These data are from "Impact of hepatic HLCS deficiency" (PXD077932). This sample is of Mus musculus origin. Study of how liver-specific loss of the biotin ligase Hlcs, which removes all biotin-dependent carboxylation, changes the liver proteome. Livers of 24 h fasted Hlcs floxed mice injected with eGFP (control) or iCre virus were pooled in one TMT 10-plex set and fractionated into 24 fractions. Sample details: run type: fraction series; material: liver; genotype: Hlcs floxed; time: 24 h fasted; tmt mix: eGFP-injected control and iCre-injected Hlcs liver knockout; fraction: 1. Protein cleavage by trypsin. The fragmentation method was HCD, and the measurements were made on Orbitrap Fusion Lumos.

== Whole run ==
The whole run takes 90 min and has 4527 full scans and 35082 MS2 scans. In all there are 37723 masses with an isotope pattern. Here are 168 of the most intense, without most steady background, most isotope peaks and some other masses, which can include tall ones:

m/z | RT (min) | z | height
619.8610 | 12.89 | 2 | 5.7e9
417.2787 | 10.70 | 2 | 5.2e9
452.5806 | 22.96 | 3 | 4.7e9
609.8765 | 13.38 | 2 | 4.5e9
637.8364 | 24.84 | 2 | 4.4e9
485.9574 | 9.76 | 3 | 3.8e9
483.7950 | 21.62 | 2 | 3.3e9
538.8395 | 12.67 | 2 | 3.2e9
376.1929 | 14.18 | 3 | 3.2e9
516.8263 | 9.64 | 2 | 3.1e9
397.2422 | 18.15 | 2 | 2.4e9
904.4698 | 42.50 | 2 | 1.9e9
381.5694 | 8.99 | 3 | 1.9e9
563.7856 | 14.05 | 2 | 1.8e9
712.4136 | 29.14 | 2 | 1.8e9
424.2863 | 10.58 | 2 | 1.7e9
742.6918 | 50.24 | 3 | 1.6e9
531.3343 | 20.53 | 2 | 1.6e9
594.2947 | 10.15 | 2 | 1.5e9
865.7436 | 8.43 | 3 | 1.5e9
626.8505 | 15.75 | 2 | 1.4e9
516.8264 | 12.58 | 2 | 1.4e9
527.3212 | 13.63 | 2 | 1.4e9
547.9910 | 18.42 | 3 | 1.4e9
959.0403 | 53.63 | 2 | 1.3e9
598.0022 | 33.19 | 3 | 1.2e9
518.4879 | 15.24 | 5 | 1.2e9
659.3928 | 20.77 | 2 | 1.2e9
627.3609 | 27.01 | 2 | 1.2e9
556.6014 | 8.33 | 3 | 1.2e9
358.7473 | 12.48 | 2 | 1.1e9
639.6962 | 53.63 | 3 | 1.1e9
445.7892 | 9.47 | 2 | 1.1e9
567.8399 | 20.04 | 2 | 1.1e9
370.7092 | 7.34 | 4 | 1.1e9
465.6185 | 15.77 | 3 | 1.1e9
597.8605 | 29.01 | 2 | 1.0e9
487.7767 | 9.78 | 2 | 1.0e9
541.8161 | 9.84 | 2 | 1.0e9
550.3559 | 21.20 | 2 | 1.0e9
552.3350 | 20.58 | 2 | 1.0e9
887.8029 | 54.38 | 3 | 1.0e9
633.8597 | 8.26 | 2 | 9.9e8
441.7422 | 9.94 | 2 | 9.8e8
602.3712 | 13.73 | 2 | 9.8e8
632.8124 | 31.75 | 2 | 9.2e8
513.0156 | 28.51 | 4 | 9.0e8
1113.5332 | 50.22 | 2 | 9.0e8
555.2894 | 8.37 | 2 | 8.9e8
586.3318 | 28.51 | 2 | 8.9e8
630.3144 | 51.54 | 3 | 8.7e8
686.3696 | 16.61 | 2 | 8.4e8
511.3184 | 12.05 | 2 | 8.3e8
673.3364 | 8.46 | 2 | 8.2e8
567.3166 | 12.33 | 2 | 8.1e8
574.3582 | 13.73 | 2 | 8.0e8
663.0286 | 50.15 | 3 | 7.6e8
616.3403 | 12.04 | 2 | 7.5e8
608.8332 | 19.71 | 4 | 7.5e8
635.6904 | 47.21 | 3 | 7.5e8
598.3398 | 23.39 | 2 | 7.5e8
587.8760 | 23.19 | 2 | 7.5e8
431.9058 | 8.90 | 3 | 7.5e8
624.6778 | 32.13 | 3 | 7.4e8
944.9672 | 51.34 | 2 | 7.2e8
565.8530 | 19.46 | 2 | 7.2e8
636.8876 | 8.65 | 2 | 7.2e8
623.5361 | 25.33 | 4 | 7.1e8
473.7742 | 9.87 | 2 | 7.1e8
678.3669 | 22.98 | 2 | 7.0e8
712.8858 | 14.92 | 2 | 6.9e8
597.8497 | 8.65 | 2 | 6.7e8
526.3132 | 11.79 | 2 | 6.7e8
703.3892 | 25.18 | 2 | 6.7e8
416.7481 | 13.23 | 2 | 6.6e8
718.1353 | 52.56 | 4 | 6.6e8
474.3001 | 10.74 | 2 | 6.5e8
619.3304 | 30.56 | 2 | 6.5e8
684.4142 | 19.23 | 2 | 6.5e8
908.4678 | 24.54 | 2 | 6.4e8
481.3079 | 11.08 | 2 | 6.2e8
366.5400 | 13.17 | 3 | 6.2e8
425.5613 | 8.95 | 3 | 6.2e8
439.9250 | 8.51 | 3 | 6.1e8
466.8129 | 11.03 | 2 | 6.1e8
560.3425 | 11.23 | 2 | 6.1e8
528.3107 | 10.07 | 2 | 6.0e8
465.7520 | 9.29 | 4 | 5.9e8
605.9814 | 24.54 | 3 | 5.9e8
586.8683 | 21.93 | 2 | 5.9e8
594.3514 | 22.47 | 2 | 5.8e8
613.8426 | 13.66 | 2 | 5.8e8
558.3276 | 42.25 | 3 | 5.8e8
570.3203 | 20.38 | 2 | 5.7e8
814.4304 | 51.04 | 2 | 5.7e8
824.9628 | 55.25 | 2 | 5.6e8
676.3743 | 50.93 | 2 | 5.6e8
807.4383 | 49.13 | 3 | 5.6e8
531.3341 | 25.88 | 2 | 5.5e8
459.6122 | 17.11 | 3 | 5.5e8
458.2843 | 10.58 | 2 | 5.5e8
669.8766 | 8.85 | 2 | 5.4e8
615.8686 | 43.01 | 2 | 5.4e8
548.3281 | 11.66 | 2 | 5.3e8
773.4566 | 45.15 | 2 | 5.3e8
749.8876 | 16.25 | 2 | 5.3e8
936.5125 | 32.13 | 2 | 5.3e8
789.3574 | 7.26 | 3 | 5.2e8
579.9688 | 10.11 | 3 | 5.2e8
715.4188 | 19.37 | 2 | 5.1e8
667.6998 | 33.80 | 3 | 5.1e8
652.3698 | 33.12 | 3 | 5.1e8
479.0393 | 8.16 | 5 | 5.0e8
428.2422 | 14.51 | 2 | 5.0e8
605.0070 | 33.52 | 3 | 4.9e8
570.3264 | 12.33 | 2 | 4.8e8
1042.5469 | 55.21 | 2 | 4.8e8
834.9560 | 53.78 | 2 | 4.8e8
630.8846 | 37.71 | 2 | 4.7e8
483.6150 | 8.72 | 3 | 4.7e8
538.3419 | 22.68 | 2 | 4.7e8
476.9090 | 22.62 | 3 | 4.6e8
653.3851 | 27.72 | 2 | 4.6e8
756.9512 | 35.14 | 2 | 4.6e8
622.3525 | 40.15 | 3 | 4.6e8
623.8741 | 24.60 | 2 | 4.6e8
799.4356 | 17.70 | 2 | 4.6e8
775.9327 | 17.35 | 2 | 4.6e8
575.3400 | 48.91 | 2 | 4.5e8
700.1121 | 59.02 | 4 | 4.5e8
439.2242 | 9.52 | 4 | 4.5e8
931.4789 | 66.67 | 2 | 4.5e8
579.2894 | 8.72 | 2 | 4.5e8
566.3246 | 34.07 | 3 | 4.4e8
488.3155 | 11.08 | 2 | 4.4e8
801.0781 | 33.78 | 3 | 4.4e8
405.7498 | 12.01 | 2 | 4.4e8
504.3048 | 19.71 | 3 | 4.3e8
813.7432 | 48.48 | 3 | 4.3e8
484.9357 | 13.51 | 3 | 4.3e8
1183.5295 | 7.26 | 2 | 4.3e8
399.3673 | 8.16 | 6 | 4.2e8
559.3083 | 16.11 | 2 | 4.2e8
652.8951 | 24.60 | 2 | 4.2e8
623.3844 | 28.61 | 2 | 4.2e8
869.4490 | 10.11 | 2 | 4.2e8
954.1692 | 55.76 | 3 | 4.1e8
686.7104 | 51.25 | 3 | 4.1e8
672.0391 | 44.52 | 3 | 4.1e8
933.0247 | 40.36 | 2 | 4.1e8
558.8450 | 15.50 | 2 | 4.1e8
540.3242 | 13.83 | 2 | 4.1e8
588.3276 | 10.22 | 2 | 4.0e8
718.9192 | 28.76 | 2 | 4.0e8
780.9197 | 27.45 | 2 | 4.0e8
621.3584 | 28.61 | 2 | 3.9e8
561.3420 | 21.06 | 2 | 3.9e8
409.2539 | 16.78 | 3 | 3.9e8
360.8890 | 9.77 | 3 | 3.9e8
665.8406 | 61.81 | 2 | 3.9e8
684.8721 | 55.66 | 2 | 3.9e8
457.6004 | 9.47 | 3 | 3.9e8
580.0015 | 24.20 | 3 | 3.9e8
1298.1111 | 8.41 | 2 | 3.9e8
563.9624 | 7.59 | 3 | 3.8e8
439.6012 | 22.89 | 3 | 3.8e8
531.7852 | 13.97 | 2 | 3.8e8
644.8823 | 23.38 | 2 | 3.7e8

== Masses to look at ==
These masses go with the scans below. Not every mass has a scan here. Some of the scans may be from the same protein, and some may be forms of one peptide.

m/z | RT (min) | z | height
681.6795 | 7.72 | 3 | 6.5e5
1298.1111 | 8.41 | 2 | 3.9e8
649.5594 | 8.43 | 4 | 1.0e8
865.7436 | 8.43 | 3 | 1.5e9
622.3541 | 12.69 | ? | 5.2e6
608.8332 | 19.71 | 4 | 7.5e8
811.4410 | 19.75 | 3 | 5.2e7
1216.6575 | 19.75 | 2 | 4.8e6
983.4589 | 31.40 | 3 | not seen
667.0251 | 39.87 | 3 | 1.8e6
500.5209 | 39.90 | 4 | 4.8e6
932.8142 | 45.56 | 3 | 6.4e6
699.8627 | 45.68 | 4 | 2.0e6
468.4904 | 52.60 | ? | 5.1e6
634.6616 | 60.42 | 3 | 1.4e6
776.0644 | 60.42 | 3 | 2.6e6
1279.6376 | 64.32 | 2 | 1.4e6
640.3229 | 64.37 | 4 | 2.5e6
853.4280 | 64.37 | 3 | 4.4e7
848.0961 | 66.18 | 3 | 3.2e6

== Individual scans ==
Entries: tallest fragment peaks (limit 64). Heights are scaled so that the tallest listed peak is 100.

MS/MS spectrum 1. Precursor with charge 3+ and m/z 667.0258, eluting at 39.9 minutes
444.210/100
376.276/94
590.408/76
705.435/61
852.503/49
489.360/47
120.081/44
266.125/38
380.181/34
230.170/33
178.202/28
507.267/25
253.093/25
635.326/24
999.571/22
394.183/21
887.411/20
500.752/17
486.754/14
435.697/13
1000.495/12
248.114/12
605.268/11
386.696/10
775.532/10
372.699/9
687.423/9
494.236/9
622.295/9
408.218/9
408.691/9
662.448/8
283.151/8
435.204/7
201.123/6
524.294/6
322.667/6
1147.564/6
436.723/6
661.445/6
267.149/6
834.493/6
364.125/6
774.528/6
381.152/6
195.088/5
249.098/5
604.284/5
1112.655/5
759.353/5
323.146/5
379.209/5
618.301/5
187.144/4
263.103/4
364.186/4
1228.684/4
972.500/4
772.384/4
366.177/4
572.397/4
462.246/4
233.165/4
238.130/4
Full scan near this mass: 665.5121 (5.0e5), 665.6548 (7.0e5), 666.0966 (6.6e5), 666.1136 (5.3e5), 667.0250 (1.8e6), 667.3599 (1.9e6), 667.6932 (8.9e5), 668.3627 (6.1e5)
First choice: AGHQLQHDLFFDTLK[TMT6plex] (confidence 99%)
Source protein: Glycine dehydrogenase (decarboxylating), mitochondrial (Gldc, Q91W43)
Annotated peaks: 376.276 -> y1 +K[TMT6plex], 489.360 -> y2 +L, 590.408 -> y3 +T, 705.435 -> y4 +D, 852.503 -> y5 +F, 999.571 -> y6 +F, 1112.655 -> y7 +L, 266.125 -> b3 +AGH, 394.183 -> b4 +Q, 507.267 -> b5 +L, 635.326 -> b6 +Q, 772.384 -> b7 +H, 386.696 -> b7^2, 887.411 -> b8 +D, 444.210 -> b8^2, 1000.495 -> b9 +L, 500.752 -> b9^2, 1147.564 -> b10 +F, 572.397 -> y3-H2O, 687.423 -> y4-H2O, 834.493 -> y5-H2O, 248.114 -> b3-H2O, 618.301 -> b6-NH3, 435.204 -> b8-H2O^2, 435.697 -> b8-NH3^2, 238.130 -> a3, 972.500 -> a9, 195.088 -> internal GH, 253.093 -> internal HD, 263.103 -> internal FD, 323.146 -> internal GHQ, 366.177 -> internal HDL, 379.209 -> internal HQL, 381.152 -> internal QHD, 494.236 -> internal LQHD, 120.081 -> imm. F, 230.170 -> intact tag

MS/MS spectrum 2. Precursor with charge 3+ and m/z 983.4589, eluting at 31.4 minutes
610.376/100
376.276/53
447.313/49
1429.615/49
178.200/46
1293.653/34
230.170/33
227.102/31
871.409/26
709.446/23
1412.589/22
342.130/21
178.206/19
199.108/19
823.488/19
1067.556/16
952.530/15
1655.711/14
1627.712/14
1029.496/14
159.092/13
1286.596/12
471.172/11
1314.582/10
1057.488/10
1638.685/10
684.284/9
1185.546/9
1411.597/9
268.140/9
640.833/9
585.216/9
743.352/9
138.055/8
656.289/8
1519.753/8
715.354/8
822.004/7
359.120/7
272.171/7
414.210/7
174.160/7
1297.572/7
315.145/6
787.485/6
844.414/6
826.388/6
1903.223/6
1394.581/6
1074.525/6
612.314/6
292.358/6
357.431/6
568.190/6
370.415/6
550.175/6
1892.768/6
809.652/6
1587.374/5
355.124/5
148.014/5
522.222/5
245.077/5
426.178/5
First choice: QREPTMQWQEDPEPEDENVYAK[TMT6plex] (confidence 99%)
Source protein: NADH dehydrogenase [ubiquinone] 1 beta subcomplex subunit 11, mitochondrial (Ndufb11, O09111)
Annotated peaks: 376.276 -> y1 +K[TMT6plex], 447.313 -> y2 +A, 610.376 -> y3 +Y, 709.446 -> y4 +V, 823.488 -> y5 +N, 952.530 -> y6 +E, 1067.556 -> y7 +D, 1293.653 -> y9 +PE, 1519.753 -> y11 +PE, 414.210 -> b3 +QRE, 612.314 -> b5 +PT, 743.352 -> b6 +M, 871.409 -> b7 +Q, 1057.488 -> b8 +W, 1185.546 -> b9 +Q, 1314.582 -> b10 +E, 1429.615 -> b11 +D, 1655.711 -> b13 +PE, 268.140 -> b2-NH3, 1297.572 -> b10-NH3, 1411.597 -> b11-H2O, 1412.589 -> b11-NH3, 1638.685 -> b13-NH3, 715.354 -> a6, 1029.496 -> a8, 1286.596 -> a10, 1627.712 -> a13, 199.108 -> internal PT, 227.102 -> internal EP, 245.077 -> internal ED, 315.145 -> internal QW, 342.130 -> internal EDP, 359.120 -> internal DEN, 471.172 -> internal EDPE, 585.216 -> internal PEDEN, 684.284 -> internal PEDENV, 159.092 -> imm. W, 230.170 -> intact tag

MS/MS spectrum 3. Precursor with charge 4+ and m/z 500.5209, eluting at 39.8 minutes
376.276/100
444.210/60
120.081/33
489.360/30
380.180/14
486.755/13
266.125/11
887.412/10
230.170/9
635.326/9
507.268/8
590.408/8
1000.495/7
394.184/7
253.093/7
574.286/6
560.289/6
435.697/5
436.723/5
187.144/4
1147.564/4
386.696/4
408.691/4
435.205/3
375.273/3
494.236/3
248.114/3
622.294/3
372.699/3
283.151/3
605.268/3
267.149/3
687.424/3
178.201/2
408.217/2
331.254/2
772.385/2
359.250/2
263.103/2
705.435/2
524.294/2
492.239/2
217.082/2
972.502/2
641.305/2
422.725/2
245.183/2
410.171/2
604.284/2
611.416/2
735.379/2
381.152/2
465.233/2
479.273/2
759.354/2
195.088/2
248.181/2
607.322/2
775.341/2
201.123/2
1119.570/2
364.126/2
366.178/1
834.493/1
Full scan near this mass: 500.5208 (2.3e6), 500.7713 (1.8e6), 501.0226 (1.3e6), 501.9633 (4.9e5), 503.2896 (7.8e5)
The same neutral mass as scan 1, in a different charge state and at about the same time. The peaks in common include scan 1's b8, b8^2, b9, b10, y1, y2, y3 and y4.
First choice: AGHQLQHDLFFDTLK[TMT6plex] (confidence 99%)
Source protein: Glycine dehydrogenase (decarboxylating), mitochondrial (Gldc, Q91W43)
Annotated peaks: 376.276 -> y1 +K[TMT6plex], 489.360 -> y2 +L, 245.183 -> y2^2, 590.408 -> y3 +T, 705.435 -> y4 +D, 266.125 -> b3 +AGH, 394.184 -> b4 +Q, 507.268 -> b5 +L, 635.326 -> b6 +Q, 772.385 -> b7 +H, 386.696 -> b7^2, 887.412 -> b8 +D, 444.210 -> b8^2, 1000.495 -> b9 +L, 1147.564 -> b10 +F, 574.286 -> b10^2, 359.250 -> y1-NH3, 687.424 -> y4-H2O, 834.493 -> y5-H2O, 248.114 -> b3-H2O, 435.205 -> b8-H2O^2, 435.697 -> b8-NH3^2, 492.239 -> b9-NH3^2, 479.273 -> a5, 972.502 -> a9, 1119.570 -> a10, 195.088 -> internal GH, 217.082 -> internal DT, 253.093 -> internal HD, 263.103 -> internal FD, 366.178 -> internal HDL, 381.152 -> internal QHD, 410.171 -> internal FFD, 494.236 -> internal LQHD, 120.081 -> imm. F, 230.170 -> intact tag

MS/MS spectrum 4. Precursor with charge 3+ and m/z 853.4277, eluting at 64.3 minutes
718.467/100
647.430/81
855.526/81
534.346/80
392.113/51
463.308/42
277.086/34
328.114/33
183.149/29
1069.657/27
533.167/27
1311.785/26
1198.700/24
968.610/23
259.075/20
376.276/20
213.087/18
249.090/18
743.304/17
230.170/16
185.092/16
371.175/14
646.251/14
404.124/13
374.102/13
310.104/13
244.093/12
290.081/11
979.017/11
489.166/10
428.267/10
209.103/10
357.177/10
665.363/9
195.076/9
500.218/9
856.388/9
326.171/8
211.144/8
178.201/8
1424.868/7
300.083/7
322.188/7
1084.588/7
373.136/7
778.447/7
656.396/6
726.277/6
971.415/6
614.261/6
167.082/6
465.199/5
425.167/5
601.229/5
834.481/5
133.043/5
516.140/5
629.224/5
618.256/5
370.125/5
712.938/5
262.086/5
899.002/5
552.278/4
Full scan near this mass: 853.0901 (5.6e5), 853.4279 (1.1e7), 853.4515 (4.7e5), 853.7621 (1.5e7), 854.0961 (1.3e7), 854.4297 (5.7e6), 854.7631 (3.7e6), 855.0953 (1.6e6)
First choice: M[Oxidation]EDPIC[Carbamidomethyl]ENEILETLHAIASK[TMT6plex] (confidence 99%)
Source protein: Glycine dehydrogenase (decarboxylating), mitochondrial (Gldc, Q91W43)
Annotated peaks: 376.276 -> y1 +K[TMT6plex], 463.308 -> y2 +S, 534.346 -> y3 +A, 647.430 -> y4 +I, 718.467 -> y5 +A, 855.526 -> y6 +H, 428.267 -> y6^2, 968.610 -> y7 +L, 1069.657 -> y8 +T, 1198.700 -> y9 +E, 1311.785 -> y10 +L, 656.396 -> y10^2, 1424.868 -> y11 +I, 712.938 -> y11^2, 834.481 -> y13^2 +NE, 899.002 -> y14^2 +E, 979.017 -> y15^2 +C[Carbamidomethyl], 277.086 -> b2 +M[Oxidation]E, 392.113 -> b3 +D, 489.166 -> b4 +P, 213.087 -> b2-CH4SO, 259.075 -> b2-H2O, 328.114 -> b3-CH4SO, 374.102 -> b3-H2O, 425.167 -> b4-CH4SO, 249.090 -> a2, 183.149 -> internal PI-CO, 209.103 -> internal HA, 211.144 -> internal PI, 244.093 -> internal EN, 262.086 -> internal C[Carbamidomethyl]E-CO, 290.081 -> internal C[Carbamidomethyl]E, 322.188 -> internal LHA, 326.171 -> internal DPI, 357.177 -> internal NEI, 371.175 -> internal PIC[Carbamidomethyl], 373.136 -> internal ENE, 404.124 -> internal C[Carbamidomethyl]EN, 500.218 -> internal PIC[Carbamidomethyl]E, 533.167 -> internal C[Carbamidomethyl]ENE, 614.261 -> internal PIC[Carbamidomethyl]EN, 743.304 -> internal PIC[Carbamidomethyl]ENE, 133.043 -> imm. C(cam), 230.170 -> intact tag

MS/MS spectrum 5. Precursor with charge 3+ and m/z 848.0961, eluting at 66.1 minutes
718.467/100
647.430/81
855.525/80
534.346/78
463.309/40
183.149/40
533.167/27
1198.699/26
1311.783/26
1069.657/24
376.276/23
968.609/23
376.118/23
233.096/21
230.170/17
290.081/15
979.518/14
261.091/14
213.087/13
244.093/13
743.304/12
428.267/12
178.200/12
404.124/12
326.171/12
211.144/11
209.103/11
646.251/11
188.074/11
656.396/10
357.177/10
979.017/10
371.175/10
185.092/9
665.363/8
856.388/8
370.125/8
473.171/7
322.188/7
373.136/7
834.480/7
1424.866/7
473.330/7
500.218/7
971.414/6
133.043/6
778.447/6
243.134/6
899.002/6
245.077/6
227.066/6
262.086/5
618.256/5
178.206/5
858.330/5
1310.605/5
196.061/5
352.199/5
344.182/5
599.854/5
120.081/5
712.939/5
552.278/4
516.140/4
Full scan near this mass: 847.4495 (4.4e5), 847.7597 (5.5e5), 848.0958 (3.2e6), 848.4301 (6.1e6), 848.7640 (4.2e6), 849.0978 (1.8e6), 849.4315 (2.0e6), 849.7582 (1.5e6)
Compared with scan 4, the neutral mass is about 15.99 Da lighter. The peaks in common include scan 4's y9, y10, y10^2, y11, y11^2, y13^2, y14^2 and y15^2. Shifted by that mass: that scan's b2 to 261.091, b3 to 376.118, b4 to 473.171.
First choice: MEDPIC[Carbamidomethyl]ENEILETLHAIASK[TMT6plex] (confidence 99%)
Source protein: Glycine dehydrogenase (decarboxylating), mitochondrial (Gldc, Q91W43)
Annotated peaks: 376.276 -> y1 +K[TMT6plex], 463.309 -> y2 +S, 534.346 -> y3 +A, 647.430 -> y4 +I, 718.467 -> y5 +A, 855.525 -> y6 +H, 428.267 -> y6^2, 968.609 -> y7 +L, 1069.657 -> y8 +T, 1198.699 -> y9 +E, 599.854 -> y9^2, 1311.783 -> y10 +L, 656.396 -> y10^2, 1424.866 -> y11 +I, 712.939 -> y11^2, 834.480 -> y13^2 +NE, 899.002 -> y14^2 +E, 979.017 -> y15^2 +C[Carbamidomethyl], 261.091 -> b2 +ME, 376.118 -> b3 +D, 473.171 -> b4 +P, 233.096 -> a2, 183.149 -> internal PI-CO, 185.092 -> internal DP-CO, 209.103 -> internal HA, 211.144 -> internal PI, 213.087 -> internal DP, 227.066 -> internal ED-H2O, 243.134 -> internal EI, 244.093 -> internal EN, 245.077 -> internal ED, 262.086 -> internal C[Carbamidomethyl]E-CO, 290.081 -> internal C[Carbamidomethyl]E, 322.188 -> internal LHA, 326.171 -> internal DPI, 344.182 -> internal LET, 352.199 -> internal TLH, 357.177 -> internal NEI, 371.175 -> internal PIC[Carbamidomethyl], 373.136 -> internal ENE, 404.124 -> internal C[Carbamidomethyl]EN, 500.218 -> internal PIC[Carbamidomethyl]E, 533.167 -> internal C[Carbamidomethyl]ENE, 743.304 -> internal PIC[Carbamidomethyl]ENE, 133.043 -> imm. C(cam), 230.170 -> intact tag, 979.518 -> y15^2 13C

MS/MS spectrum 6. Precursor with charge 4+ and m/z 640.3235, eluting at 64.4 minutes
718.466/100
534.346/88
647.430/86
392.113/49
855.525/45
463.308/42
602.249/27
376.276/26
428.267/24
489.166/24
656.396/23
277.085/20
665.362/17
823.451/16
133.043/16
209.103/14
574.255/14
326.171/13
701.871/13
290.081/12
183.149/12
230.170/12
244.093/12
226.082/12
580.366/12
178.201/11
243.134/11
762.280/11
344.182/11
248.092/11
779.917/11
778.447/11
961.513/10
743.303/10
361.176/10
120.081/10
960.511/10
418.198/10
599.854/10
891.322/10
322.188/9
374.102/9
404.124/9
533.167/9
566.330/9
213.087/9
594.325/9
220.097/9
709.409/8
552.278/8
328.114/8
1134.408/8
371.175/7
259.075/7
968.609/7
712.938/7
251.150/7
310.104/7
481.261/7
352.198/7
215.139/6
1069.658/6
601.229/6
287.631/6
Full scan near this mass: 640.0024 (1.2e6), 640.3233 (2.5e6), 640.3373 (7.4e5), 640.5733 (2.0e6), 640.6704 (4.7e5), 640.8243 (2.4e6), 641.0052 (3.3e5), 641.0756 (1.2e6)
Same neutral mass as scan 4, at another charge and at about the same time. Shared peaks include that scan's y4, y5, y6, y6^2, y7, y8, y10^2 and y11^2.
First choice: M[Oxidation]EDPIC[Carbamidomethyl]ENEILETLHAIASK[TMT6plex] (confidence 99%)
Source protein: Glycine dehydrogenase (decarboxylating), mitochondrial (Gldc, Q91W43)
Annotated peaks: 376.276 -> y1 +K[TMT6plex], 463.308 -> y2 +S, 534.346 -> y3 +A, 647.430 -> y4 +I, 718.466 -> y5 +A, 855.525 -> y6 +H, 428.267 -> y6^2, 968.609 -> y7 +L, 1069.658 -> y8 +T, 599.854 -> y9^2 +E, 656.396 -> y10^2 +L, 712.938 -> y11^2 +I, 277.085 -> b2 +M[Oxidation]E, 392.113 -> b3 +D, 489.166 -> b4 +P, 602.249 -> b5 +I, 762.280 -> b6 +C[Carbamidomethyl], 891.322 -> b7 +E, 1134.408 -> b9 +NE, 213.087 -> b2-CH4SO, 259.075 -> b2-H2O, 328.114 -> b3-CH4SO, 374.102 -> b3-H2O, 574.255 -> a5, 209.103 -> internal HA, 215.139 -> internal TL, 226.082 -> internal EN-H2O, 243.134 -> internal EI, 244.093 -> internal EN, 251.150 -> internal LH, 290.081 -> internal C[Carbamidomethyl]E, 322.188 -> internal LHA, 326.171 -> internal DPI, 344.182 -> internal LET, 352.198 -> internal TLH, 371.175 -> internal PIC[Carbamidomethyl], 404.124 -> internal C[Carbamidomethyl]EN, 533.167 -> internal C[Carbamidomethyl]ENE, 743.303 -> internal PIC[Carbamidomethyl]ENE, 133.043 -> imm. C(cam), 230.170 -> intact tag

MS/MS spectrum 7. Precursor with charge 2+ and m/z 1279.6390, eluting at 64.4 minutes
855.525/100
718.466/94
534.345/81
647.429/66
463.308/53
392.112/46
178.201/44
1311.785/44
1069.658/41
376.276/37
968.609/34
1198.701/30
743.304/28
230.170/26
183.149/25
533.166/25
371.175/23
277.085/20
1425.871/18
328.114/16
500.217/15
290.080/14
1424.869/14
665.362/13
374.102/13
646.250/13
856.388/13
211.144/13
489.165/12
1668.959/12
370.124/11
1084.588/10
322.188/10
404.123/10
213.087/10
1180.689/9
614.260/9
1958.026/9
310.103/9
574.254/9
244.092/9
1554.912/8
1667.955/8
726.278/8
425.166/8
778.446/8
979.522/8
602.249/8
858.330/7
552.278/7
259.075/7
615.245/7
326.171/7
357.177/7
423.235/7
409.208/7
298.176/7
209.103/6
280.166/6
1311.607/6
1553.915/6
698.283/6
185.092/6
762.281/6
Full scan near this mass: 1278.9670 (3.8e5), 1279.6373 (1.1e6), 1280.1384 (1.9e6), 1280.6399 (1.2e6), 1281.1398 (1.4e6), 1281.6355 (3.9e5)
Same neutral mass as scan 6, at another charge and at about the same time. Recurring here: that scan's y1, y2, y3, y4, y5, y6, y7 and y8.
First choice: M[Oxidation]EDPIC[Carbamidomethyl]ENEILETLHAIASK[TMT6plex] (confidence 99%)
Source protein: Glycine dehydrogenase (decarboxylating), mitochondrial (Gldc, Q91W43)
Annotated peaks: 376.276 -> y1 +K[TMT6plex], 463.308 -> y2 +S, 534.345 -> y3 +A, 647.429 -> y4 +I, 718.466 -> y5 +A, 855.525 -> y6 +H, 968.609 -> y7 +L, 1069.658 -> y8 +T, 1198.701 -> y9 +E, 1311.785 -> y10 +L, 1424.869 -> y11 +I, 1553.915 -> y12 +E, 1667.955 -> y13 +N, 277.085 -> b2 +M[Oxidation]E, 392.112 -> b3 +D, 489.165 -> b4 +P, 602.249 -> b5 +I, 762.281 -> b6 +C[Carbamidomethyl], 1180.689 -> y9-H2O, 213.087 -> b2-CH4SO, 259.075 -> b2-H2O, 328.114 -> b3-CH4SO, 374.102 -> b3-H2O, 425.166 -> b4-CH4SO, 698.283 -> b6-CH4SO, 574.254 -> a5, 183.149 -> internal PI-CO, 209.103 -> internal HA, 211.144 -> internal PI, 244.092 -> internal EN, 290.080 -> internal C[Carbamidomethyl]E, 322.188 -> internal LHA, 326.171 -> internal DPI, 357.177 -> internal NEI, 371.175 -> internal PIC[Carbamidomethyl], 404.123 -> internal C[Carbamidomethyl]EN, 423.235 -> internal TLHA, 500.217 -> internal PIC[Carbamidomethyl]E, 533.166 -> internal C[Carbamidomethyl]ENE, 614.260 -> internal PIC[Carbamidomethyl]EN, 743.304 -> internal PIC[Carbamidomethyl]ENE, 230.170 -> intact tag, 1425.871 -> y11 13C, 1554.912 -> y12 13C, 1668.959 -> y13 13C

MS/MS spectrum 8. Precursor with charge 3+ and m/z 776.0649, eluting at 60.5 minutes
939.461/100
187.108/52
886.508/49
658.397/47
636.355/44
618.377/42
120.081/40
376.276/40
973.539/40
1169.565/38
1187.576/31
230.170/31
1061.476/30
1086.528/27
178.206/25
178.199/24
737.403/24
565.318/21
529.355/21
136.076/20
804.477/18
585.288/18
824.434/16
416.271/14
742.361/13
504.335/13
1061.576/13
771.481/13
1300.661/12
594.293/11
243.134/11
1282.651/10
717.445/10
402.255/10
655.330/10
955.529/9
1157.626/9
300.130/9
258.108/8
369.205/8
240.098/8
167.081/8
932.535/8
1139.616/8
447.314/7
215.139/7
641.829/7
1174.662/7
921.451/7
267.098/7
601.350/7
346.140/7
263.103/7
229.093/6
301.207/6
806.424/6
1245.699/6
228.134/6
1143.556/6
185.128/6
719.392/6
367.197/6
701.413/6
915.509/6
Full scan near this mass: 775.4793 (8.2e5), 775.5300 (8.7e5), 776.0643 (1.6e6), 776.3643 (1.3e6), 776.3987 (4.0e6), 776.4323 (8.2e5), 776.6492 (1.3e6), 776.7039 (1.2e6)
First choice: [TMT6plex]-ATYATSDFTLLELNNAANPA (confidence 99%)
Source protein: Protease 1 (P15636, Achromobacter lyticus), a common contaminant
Annotated peaks: 187.108 -> y2 +PA, 301.207 -> b1 +[TMT6plex]-A, 402.255 -> b2 +T, 565.318 -> b3 +Y, 636.355 -> b4 +A, 737.403 -> b5 +T, 824.434 -> b6 +S, 939.461 -> b7 +D, 1086.528 -> b8 +F, 1187.576 -> b9 +T, 1300.661 -> b10 +L, 719.392 -> b5-H2O, 806.424 -> b6-H2O, 921.451 -> b7-H2O, 1169.565 -> b9-H2O, 1282.651 -> b10-H2O, 215.139 -> internal TL, 228.134 -> internal LN, 229.093 -> internal NN, 243.134 -> internal LE, 263.103 -> internal DF, 300.130 -> internal NNA, 120.081 -> imm. F, 136.076 -> imm. Y, 230.170 -> intact tag

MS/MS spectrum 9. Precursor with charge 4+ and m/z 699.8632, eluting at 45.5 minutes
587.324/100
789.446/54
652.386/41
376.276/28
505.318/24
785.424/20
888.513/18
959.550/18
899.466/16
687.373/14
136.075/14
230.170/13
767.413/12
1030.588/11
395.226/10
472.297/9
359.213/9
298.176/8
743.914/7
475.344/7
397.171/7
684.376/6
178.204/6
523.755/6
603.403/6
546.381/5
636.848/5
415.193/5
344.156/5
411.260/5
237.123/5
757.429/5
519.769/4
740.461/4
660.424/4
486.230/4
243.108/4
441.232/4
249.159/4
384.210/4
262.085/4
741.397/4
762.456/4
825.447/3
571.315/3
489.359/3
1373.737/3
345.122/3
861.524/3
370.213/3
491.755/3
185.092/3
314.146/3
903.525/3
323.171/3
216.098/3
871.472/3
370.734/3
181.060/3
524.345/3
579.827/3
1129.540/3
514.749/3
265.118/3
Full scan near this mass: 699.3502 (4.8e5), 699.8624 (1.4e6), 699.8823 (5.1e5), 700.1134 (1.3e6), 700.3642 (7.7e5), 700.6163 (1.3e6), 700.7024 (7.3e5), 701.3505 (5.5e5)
First choice: [TMT6plex]-ELDPTNM[Oxidation]TYITNQAAVHFEK[TMT6plex] (confidence 99%)
Source protein: Stress-induced-phosphoprotein 1 (Stip1, Q60864)
Annotated peaks: 376.276 -> y1 +K[TMT6plex], 505.318 -> y2 +E, 652.386 -> y3 +F, 789.446 -> y4 +H, 395.226 -> y4^2, 888.513 -> y5 +V, 959.550 -> y6 +A, 1030.588 -> y7 +A, 579.827 -> y8^2 +Q, 636.848 -> y9^2 +N, 1373.737 -> y10 +T, 687.373 -> y10^2, 743.914 -> y11^2 +I, 825.447 -> y12^2 +Y, 359.213 -> b1 +[TMT6plex]-E, 472.297 -> b2 +L, 587.324 -> b3 +D, 684.376 -> b4 +P, 785.424 -> b5 +T, 899.466 -> b6 +N, 571.315 -> y8-NH3^2, 767.413 -> b5-H2O, 1129.540 -> b8-H2O, 757.429 -> a5, 871.472 -> a6, 216.098 -> internal TN, 237.123 -> internal TY-CO, 243.108 -> internal NQ, 262.085 -> internal NM[Oxidation], 265.118 -> internal TY, 314.146 -> internal NQA, 344.156 -> internal TNQ, 415.193 -> internal TNQA, 136.075 -> imm. Y, 230.170 -> intact tag

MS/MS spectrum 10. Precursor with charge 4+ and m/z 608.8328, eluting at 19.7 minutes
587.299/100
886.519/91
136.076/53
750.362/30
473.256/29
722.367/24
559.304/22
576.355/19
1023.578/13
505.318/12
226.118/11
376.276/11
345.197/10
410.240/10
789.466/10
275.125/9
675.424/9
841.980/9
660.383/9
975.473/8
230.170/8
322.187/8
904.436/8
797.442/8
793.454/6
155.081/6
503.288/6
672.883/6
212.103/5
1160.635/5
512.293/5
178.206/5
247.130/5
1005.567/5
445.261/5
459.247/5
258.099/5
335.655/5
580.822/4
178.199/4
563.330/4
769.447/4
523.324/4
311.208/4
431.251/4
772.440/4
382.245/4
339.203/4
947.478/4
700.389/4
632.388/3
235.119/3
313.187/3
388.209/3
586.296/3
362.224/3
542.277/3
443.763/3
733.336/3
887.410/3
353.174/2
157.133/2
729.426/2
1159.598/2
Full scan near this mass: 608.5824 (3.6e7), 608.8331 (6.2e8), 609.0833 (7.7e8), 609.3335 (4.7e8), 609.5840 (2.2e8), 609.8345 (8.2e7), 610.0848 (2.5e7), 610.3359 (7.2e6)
First choice: [TMT6plex]-DQNYPGAIAIHHPNVAEK[TMT6plex] (confidence 99%)
Source protein: Protease 1 (P15636, Achromobacter lyticus), a common contaminant
Annotated peaks: 376.276 -> y1 +K[TMT6plex], 505.318 -> y2 +E, 576.355 -> y3 +A, 675.424 -> y4 +V, 789.466 -> y5 +N, 886.519 -> y6 +P, 443.763 -> y6^2, 1023.578 -> y7 +H, 512.293 -> y7^2, 1160.635 -> y8 +H, 580.822 -> y8^2, 672.883 -> y10^2 +AI, 729.426 -> y11^2 +I, 793.454 -> y13^2 +GA, 841.980 -> y14^2 +P, 345.197 -> b1 +[TMT6plex]-D, 473.256 -> b2 +Q, 587.299 -> b3 +N, 750.362 -> b4 +Y, 904.436 -> b6 +PG, 975.473 -> b7 +A, 1159.598 -> b9 +IA, 772.440 -> y5-NH3, 1005.567 -> y7-H2O, 503.288 -> y7-H2O^2, 733.336 -> b4-NH3, 887.410 -> b6-NH3, 445.261 -> a2, 559.304 -> a3, 722.367 -> a4, 947.478 -> a7, 155.081 -> internal PG, 212.103 -> internal PN, 226.118 -> internal PGA, 235.119 -> internal HP, 247.130 -> internal HH-CO, 275.125 -> internal HH, 313.187 -> internal GAIA, 322.187 -> internal AIH, 339.203 -> internal PGAI, 388.209 -> internal IHH, 410.240 -> internal PGAIA, 459.247 -> internal AIHH, 523.324 -> internal PGAIAI, 136.076 -> imm. Y, 230.170 -> intact tag

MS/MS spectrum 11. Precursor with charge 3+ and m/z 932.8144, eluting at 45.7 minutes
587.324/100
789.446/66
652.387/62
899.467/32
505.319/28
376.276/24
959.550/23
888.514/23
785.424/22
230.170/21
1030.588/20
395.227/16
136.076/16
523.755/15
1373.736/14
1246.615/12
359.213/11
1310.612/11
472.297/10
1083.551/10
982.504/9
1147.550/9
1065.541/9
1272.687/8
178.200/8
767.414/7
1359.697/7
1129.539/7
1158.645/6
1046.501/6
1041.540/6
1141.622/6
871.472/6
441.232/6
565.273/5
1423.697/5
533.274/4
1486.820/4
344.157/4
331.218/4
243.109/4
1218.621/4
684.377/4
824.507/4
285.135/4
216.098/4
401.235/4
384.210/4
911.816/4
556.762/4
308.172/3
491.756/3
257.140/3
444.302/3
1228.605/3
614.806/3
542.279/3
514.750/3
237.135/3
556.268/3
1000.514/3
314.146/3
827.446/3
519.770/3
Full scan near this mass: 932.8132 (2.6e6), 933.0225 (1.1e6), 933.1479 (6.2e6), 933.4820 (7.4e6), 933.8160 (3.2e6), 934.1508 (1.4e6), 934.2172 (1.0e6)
Same neutral mass as scan 9, at another charge and at about the same time. The peaks in common include that scan's y2, y3, y4, y4^2, y5, y6, y7 and y10.
First choice: [TMT6plex]-ELDPTNM[Oxidation]TYITNQAAVHFEK[TMT6plex] (confidence 99%)
Source protein: Stress-induced-phosphoprotein 1 (Stip1, Q60864)
Annotated peaks: 376.276 -> y1 +K[TMT6plex], 505.319 -> y2 +E, 652.387 -> y3 +F, 789.446 -> y4 +H, 395.227 -> y4^2, 888.514 -> y5 +V, 959.550 -> y6 +A, 1030.588 -> y7 +A, 1158.645 -> y8 +Q, 1272.687 -> y9 +N, 1373.736 -> y10 +T, 1486.820 -> y11 +I, 359.213 -> b1 +[TMT6plex]-E, 472.297 -> b2 +L, 587.324 -> b3 +D, 684.377 -> b4 +P, 785.424 -> b5 +T, 899.467 -> b6 +N, 1046.501 -> b7 +M[Oxidation], 1147.550 -> b8 +T, 1310.612 -> b9 +Y, 1423.697 -> b10 +I, 1141.622 -> y8-NH3, 767.414 -> b5-H2O, 982.504 -> b7-CH4SO, 1083.551 -> b8-CH4SO, 1129.539 -> b8-H2O, 1246.615 -> b9-CH4SO, 1359.697 -> b10-CH4SO, 331.218 -> a1, 444.302 -> a2, 871.472 -> a6, 216.098 -> internal TN, 237.135 -> internal VH, 243.109 -> internal NQ, 257.140 -> internal HF-CO, 285.135 -> internal HF, 308.172 -> internal AVH, 314.146 -> internal NQA, 344.157 -> internal TNQ, 136.076 -> imm. Y, 230.170 -> intact tag

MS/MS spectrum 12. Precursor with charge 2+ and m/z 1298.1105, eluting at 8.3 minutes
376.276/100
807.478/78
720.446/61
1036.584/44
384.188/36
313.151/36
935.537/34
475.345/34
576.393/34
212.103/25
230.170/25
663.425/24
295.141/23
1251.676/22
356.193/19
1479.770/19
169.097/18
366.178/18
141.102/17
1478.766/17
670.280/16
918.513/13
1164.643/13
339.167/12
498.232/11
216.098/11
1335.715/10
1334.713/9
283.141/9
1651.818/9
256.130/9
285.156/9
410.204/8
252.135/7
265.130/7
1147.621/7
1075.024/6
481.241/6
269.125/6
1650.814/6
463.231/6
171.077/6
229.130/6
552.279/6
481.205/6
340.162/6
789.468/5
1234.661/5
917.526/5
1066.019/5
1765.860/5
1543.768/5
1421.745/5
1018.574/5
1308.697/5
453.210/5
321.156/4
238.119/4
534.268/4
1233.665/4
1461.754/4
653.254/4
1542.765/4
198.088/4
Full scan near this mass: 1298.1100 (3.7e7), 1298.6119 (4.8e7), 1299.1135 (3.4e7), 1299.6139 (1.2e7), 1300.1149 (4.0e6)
First choice: APNTPASGANGDGSM[Oxidation]SQTQSGSTVK[TMT6plex] (confidence 99%)
Source protein: Protease 1 (P15636, Achromobacter lyticus), a common contaminant
Annotated peaks: 376.276 -> y1 +K[TMT6plex], 475.345 -> y2 +V, 576.393 -> y3 +T, 663.425 -> y4 +S, 720.446 -> y5 +G, 807.478 -> y6 +S, 935.537 -> y7 +Q, 1036.584 -> y8 +T, 1164.643 -> y9 +Q, 1251.676 -> y10 +S, 1542.765 -> y13 +GSM[Oxidation], 169.097 -> b2 +AP, 283.141 -> b3 +N, 384.188 -> b4 +T, 481.241 -> b5 +P, 552.279 -> b6 +A, 789.468 -> y6-H2O, 917.526 -> y7-H2O, 918.513 -> y7-NH3, 1018.574 -> y8-H2O, 1147.621 -> y9-NH3, 1233.665 -> y10-H2O, 1234.661 -> y10-NH3, 1334.713 -> y11-CH4SO, 1421.745 -> y12-CH4SO, 1478.766 -> y13-CH4SO, 1650.814 -> y15-CH4SO, 265.130 -> b3-H2O, 366.178 -> b4-H2O, 463.231 -> b5-H2O, 534.268 -> b6-H2O, 141.102 -> a2, 356.193 -> a4, 198.088 -> internal NT-H2O, 212.103 -> internal PN, 216.098 -> internal NT, 238.119 -> internal PAS-H2O, 256.130 -> internal PAS, 295.141 -> internal PNT-H2O, 313.151 -> internal PNT, 410.204 -> internal PNTP, 498.232 -> internal PASGAN, 230.170 -> intact tag, 1335.715 -> y11-CH4SO 13C, 1479.770 -> y13-CH4SO 13C, 1543.768 -> y13 13C, 1651.818 -> y15-CH4SO 13C

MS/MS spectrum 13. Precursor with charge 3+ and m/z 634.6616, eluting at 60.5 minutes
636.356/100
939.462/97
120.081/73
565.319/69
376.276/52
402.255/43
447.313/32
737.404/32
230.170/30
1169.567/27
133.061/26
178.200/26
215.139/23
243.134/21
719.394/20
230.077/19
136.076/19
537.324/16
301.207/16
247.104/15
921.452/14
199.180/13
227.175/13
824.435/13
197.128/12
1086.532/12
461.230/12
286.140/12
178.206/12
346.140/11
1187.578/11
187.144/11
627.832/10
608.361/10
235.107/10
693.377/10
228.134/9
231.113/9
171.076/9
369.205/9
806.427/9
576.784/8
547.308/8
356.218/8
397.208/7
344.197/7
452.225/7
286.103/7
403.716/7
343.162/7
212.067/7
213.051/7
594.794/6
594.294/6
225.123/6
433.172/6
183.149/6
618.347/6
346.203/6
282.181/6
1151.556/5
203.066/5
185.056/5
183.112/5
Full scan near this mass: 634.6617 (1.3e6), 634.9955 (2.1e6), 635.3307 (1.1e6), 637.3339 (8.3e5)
Against scan 8, this peptide measures about 424.21 Da lighter. The two peak together, so the shorter may have broken off the longer in the ion source. The peaks in common include scan 8's b2, b3, b4, b5, b6, b7, b8 and b9.
First choice: [TMT6plex]-ATYATSDFTLLELNN (confidence 99%)
Source protein: Protease 1 (P15636, Achromobacter lyticus), a common contaminant
Annotated peaks: 133.061 -> y1 +N, 247.104 -> y2 +N, 301.207 -> b1 +[TMT6plex]-A, 402.255 -> b2 +T, 565.319 -> b3 +Y, 636.356 -> b4 +A, 737.404 -> b5 +T, 824.435 -> b6 +S, 939.462 -> b7 +D, 1086.532 -> b8 +F, 1187.578 -> b9 +T, 230.077 -> y2-NH3, 343.162 -> y3-NH3, 547.308 -> b3-H2O, 618.347 -> b4-H2O, 719.394 -> b5-H2O, 806.427 -> b6-H2O, 921.452 -> b7-H2O, 1169.567 -> b9-H2O, 537.324 -> a3, 608.361 -> a4, 185.056 -> internal SD-H2O, 187.144 -> internal TL-CO, 197.128 -> internal TL-H2O, 199.180 -> internal LL-CO, 203.066 -> internal SD, 215.139 -> internal TL, 225.123 -> internal LE-H2O, 227.175 -> internal LL, 228.134 -> internal LN, 235.107 -> internal YA, 243.134 -> internal LE, 356.218 -> internal LLE, 120.081 -> imm. F, 136.076 -> imm. Y, 230.170 -> intact tag

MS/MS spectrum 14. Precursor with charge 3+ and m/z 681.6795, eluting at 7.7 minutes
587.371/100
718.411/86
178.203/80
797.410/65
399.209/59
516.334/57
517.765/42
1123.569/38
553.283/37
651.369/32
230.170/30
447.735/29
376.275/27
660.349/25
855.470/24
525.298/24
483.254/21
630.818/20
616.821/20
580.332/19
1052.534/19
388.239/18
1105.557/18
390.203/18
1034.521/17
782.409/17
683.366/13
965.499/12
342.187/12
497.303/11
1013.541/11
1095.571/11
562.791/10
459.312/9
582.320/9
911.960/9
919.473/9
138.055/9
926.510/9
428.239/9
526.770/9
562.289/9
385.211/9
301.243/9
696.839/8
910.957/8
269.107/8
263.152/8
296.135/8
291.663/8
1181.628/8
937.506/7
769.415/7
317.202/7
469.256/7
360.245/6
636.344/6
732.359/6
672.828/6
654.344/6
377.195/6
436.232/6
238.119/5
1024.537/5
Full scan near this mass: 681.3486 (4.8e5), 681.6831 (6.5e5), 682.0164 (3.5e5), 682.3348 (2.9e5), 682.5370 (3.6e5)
First choice: [TMT6plex]-SAHGTNPASAHMAGM[Oxidation]K[TMT6plex] at M+1 (confidence 90%)
Source protein: Glycine dehydrogenase (decarboxylating), mitochondrial (Gldc, Q91W43)
Annotated peaks: 376.275 -> y1 +K[TMT6plex], 580.332 -> y3 +GM[Oxidation], 651.369 -> y4 +A, 782.409 -> y5 +M, 919.473 -> y6 +H, 317.202 -> b1 +[TMT6plex]-S, 388.239 -> b2 +A, 525.298 -> b3 +H, 263.152 -> b3^2, 582.320 -> b4 +G, 291.663 -> b4^2, 683.366 -> b5 +T, 342.187 -> b5^2, 797.410 -> b6 +N, 399.209 -> b6^2, 447.735 -> b7^2 +P, 965.499 -> b8 +A, 483.254 -> b8^2, 1052.534 -> b9 +S, 526.770 -> b9^2, 1123.569 -> b10 +A, 562.289 -> b10^2, 630.818 -> b11^2 +H, 459.312 -> y2-CH4SO, 516.334 -> y3-CH4SO, 587.371 -> y4-CH4SO, 718.411 -> y5-CH4SO, 855.470 -> y6-CH4SO, 926.510 -> y7-CH4SO, 1013.541 -> y8-CH4SO, 1181.628 -> y10-CH4SO, 390.203 -> b6-H2O^2, 1034.521 -> b9-H2O, 517.765 -> b9-H2O^2, 1105.557 -> b10-H2O, 553.283 -> b10-H2O^2, 360.245 -> a2, 497.303 -> a3, 769.415 -> a6, 937.506 -> a8, 1024.537 -> a9, 1095.571 -> a10, 269.107 -> internal HM, 296.135 -> internal HGT, 230.170 -> intact tag, 562.791 -> b10^2 13C

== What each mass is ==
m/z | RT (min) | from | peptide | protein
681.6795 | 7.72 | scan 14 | [TMT6plex]-SAHGTNPASAHMAGM[Oxidation]K[TMT6plex] at M+1 | Gldc
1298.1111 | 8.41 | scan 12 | APNTPASGANGDGSM[Oxidation]SQTQSGSTVK[TMT6plex] | Protease 1 (P15636) of Achromobacter lyticus, a contaminant
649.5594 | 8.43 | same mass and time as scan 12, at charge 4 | APNTPASGANGDGSM[Oxidation]SQTQSGSTVK[TMT6plex] | Protease 1 (P15636) of Achromobacter lyticus, a contaminant
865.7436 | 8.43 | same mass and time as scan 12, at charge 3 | APNTPASGANGDGSM[Oxidation]SQTQSGSTVK[TMT6plex] | Protease 1 (P15636) of Achromobacter lyticus, a contaminant
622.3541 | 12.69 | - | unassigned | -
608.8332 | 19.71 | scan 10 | [TMT6plex]-DQNYPGAIAIHHPNVAEK[TMT6plex] | Protease 1 (P15636) of Achromobacter lyticus, a contaminant
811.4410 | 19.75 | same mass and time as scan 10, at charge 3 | [TMT6plex]-DQNYPGAIAIHHPNVAEK[TMT6plex] | Protease 1 (P15636) of Achromobacter lyticus, a contaminant
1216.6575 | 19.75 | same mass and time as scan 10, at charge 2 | [TMT6plex]-DQNYPGAIAIHHPNVAEK[TMT6plex] | Protease 1 (P15636) of Achromobacter lyticus, a contaminant
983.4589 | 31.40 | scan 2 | QREPTMQWQEDPEPEDENVYAK[TMT6plex] | Ndufb11
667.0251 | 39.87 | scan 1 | AGHQLQHDLFFDTLK[TMT6plex] | Gldc
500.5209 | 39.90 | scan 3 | AGHQLQHDLFFDTLK[TMT6plex] | Gldc
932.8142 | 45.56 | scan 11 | [TMT6plex]-ELDPTNM[Oxidation]TYITNQAAVHFEK[TMT6plex] | Stip1
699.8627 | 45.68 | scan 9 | [TMT6plex]-ELDPTNM[Oxidation]TYITNQAAVHFEK[TMT6plex] | Stip1
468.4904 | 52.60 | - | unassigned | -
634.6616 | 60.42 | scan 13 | [TMT6plex]-ATYATSDFTLLELNN | Protease 1 (P15636) of Achromobacter lyticus, a contaminant
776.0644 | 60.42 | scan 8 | [TMT6plex]-ATYATSDFTLLELNNAANPA | Protease 1 (P15636) of Achromobacter lyticus, a contaminant
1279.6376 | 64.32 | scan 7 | M[Oxidation]EDPIC[Carbamidomethyl]ENEILETLHAIASK[TMT6plex] | Gldc
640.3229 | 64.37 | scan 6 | M[Oxidation]EDPIC[Carbamidomethyl]ENEILETLHAIASK[TMT6plex] | Gldc
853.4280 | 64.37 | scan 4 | M[Oxidation]EDPIC[Carbamidomethyl]ENEILETLHAIASK[TMT6plex] | Gldc
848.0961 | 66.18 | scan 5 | MEDPIC[Carbamidomethyl]ENEILETLHAIASK[TMT6plex] | Gldc

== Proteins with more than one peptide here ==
- Scans 1, 3, 4, 5, 6, 7 and 14: 3 peptides of Glycine dehydrogenase (decarboxylating), mitochondrial (Gldc, Q91W43). These scans cover residues 112-131, 430-444 and 654-669 of its 1025 residues.
- Scans 8, 10, 12 and 13: 4 peptides of Protease 1 (P15636, Achromobacter lyticus), a common contaminant. These scans cover residues 287-331 and 343-360 of its 653 residues.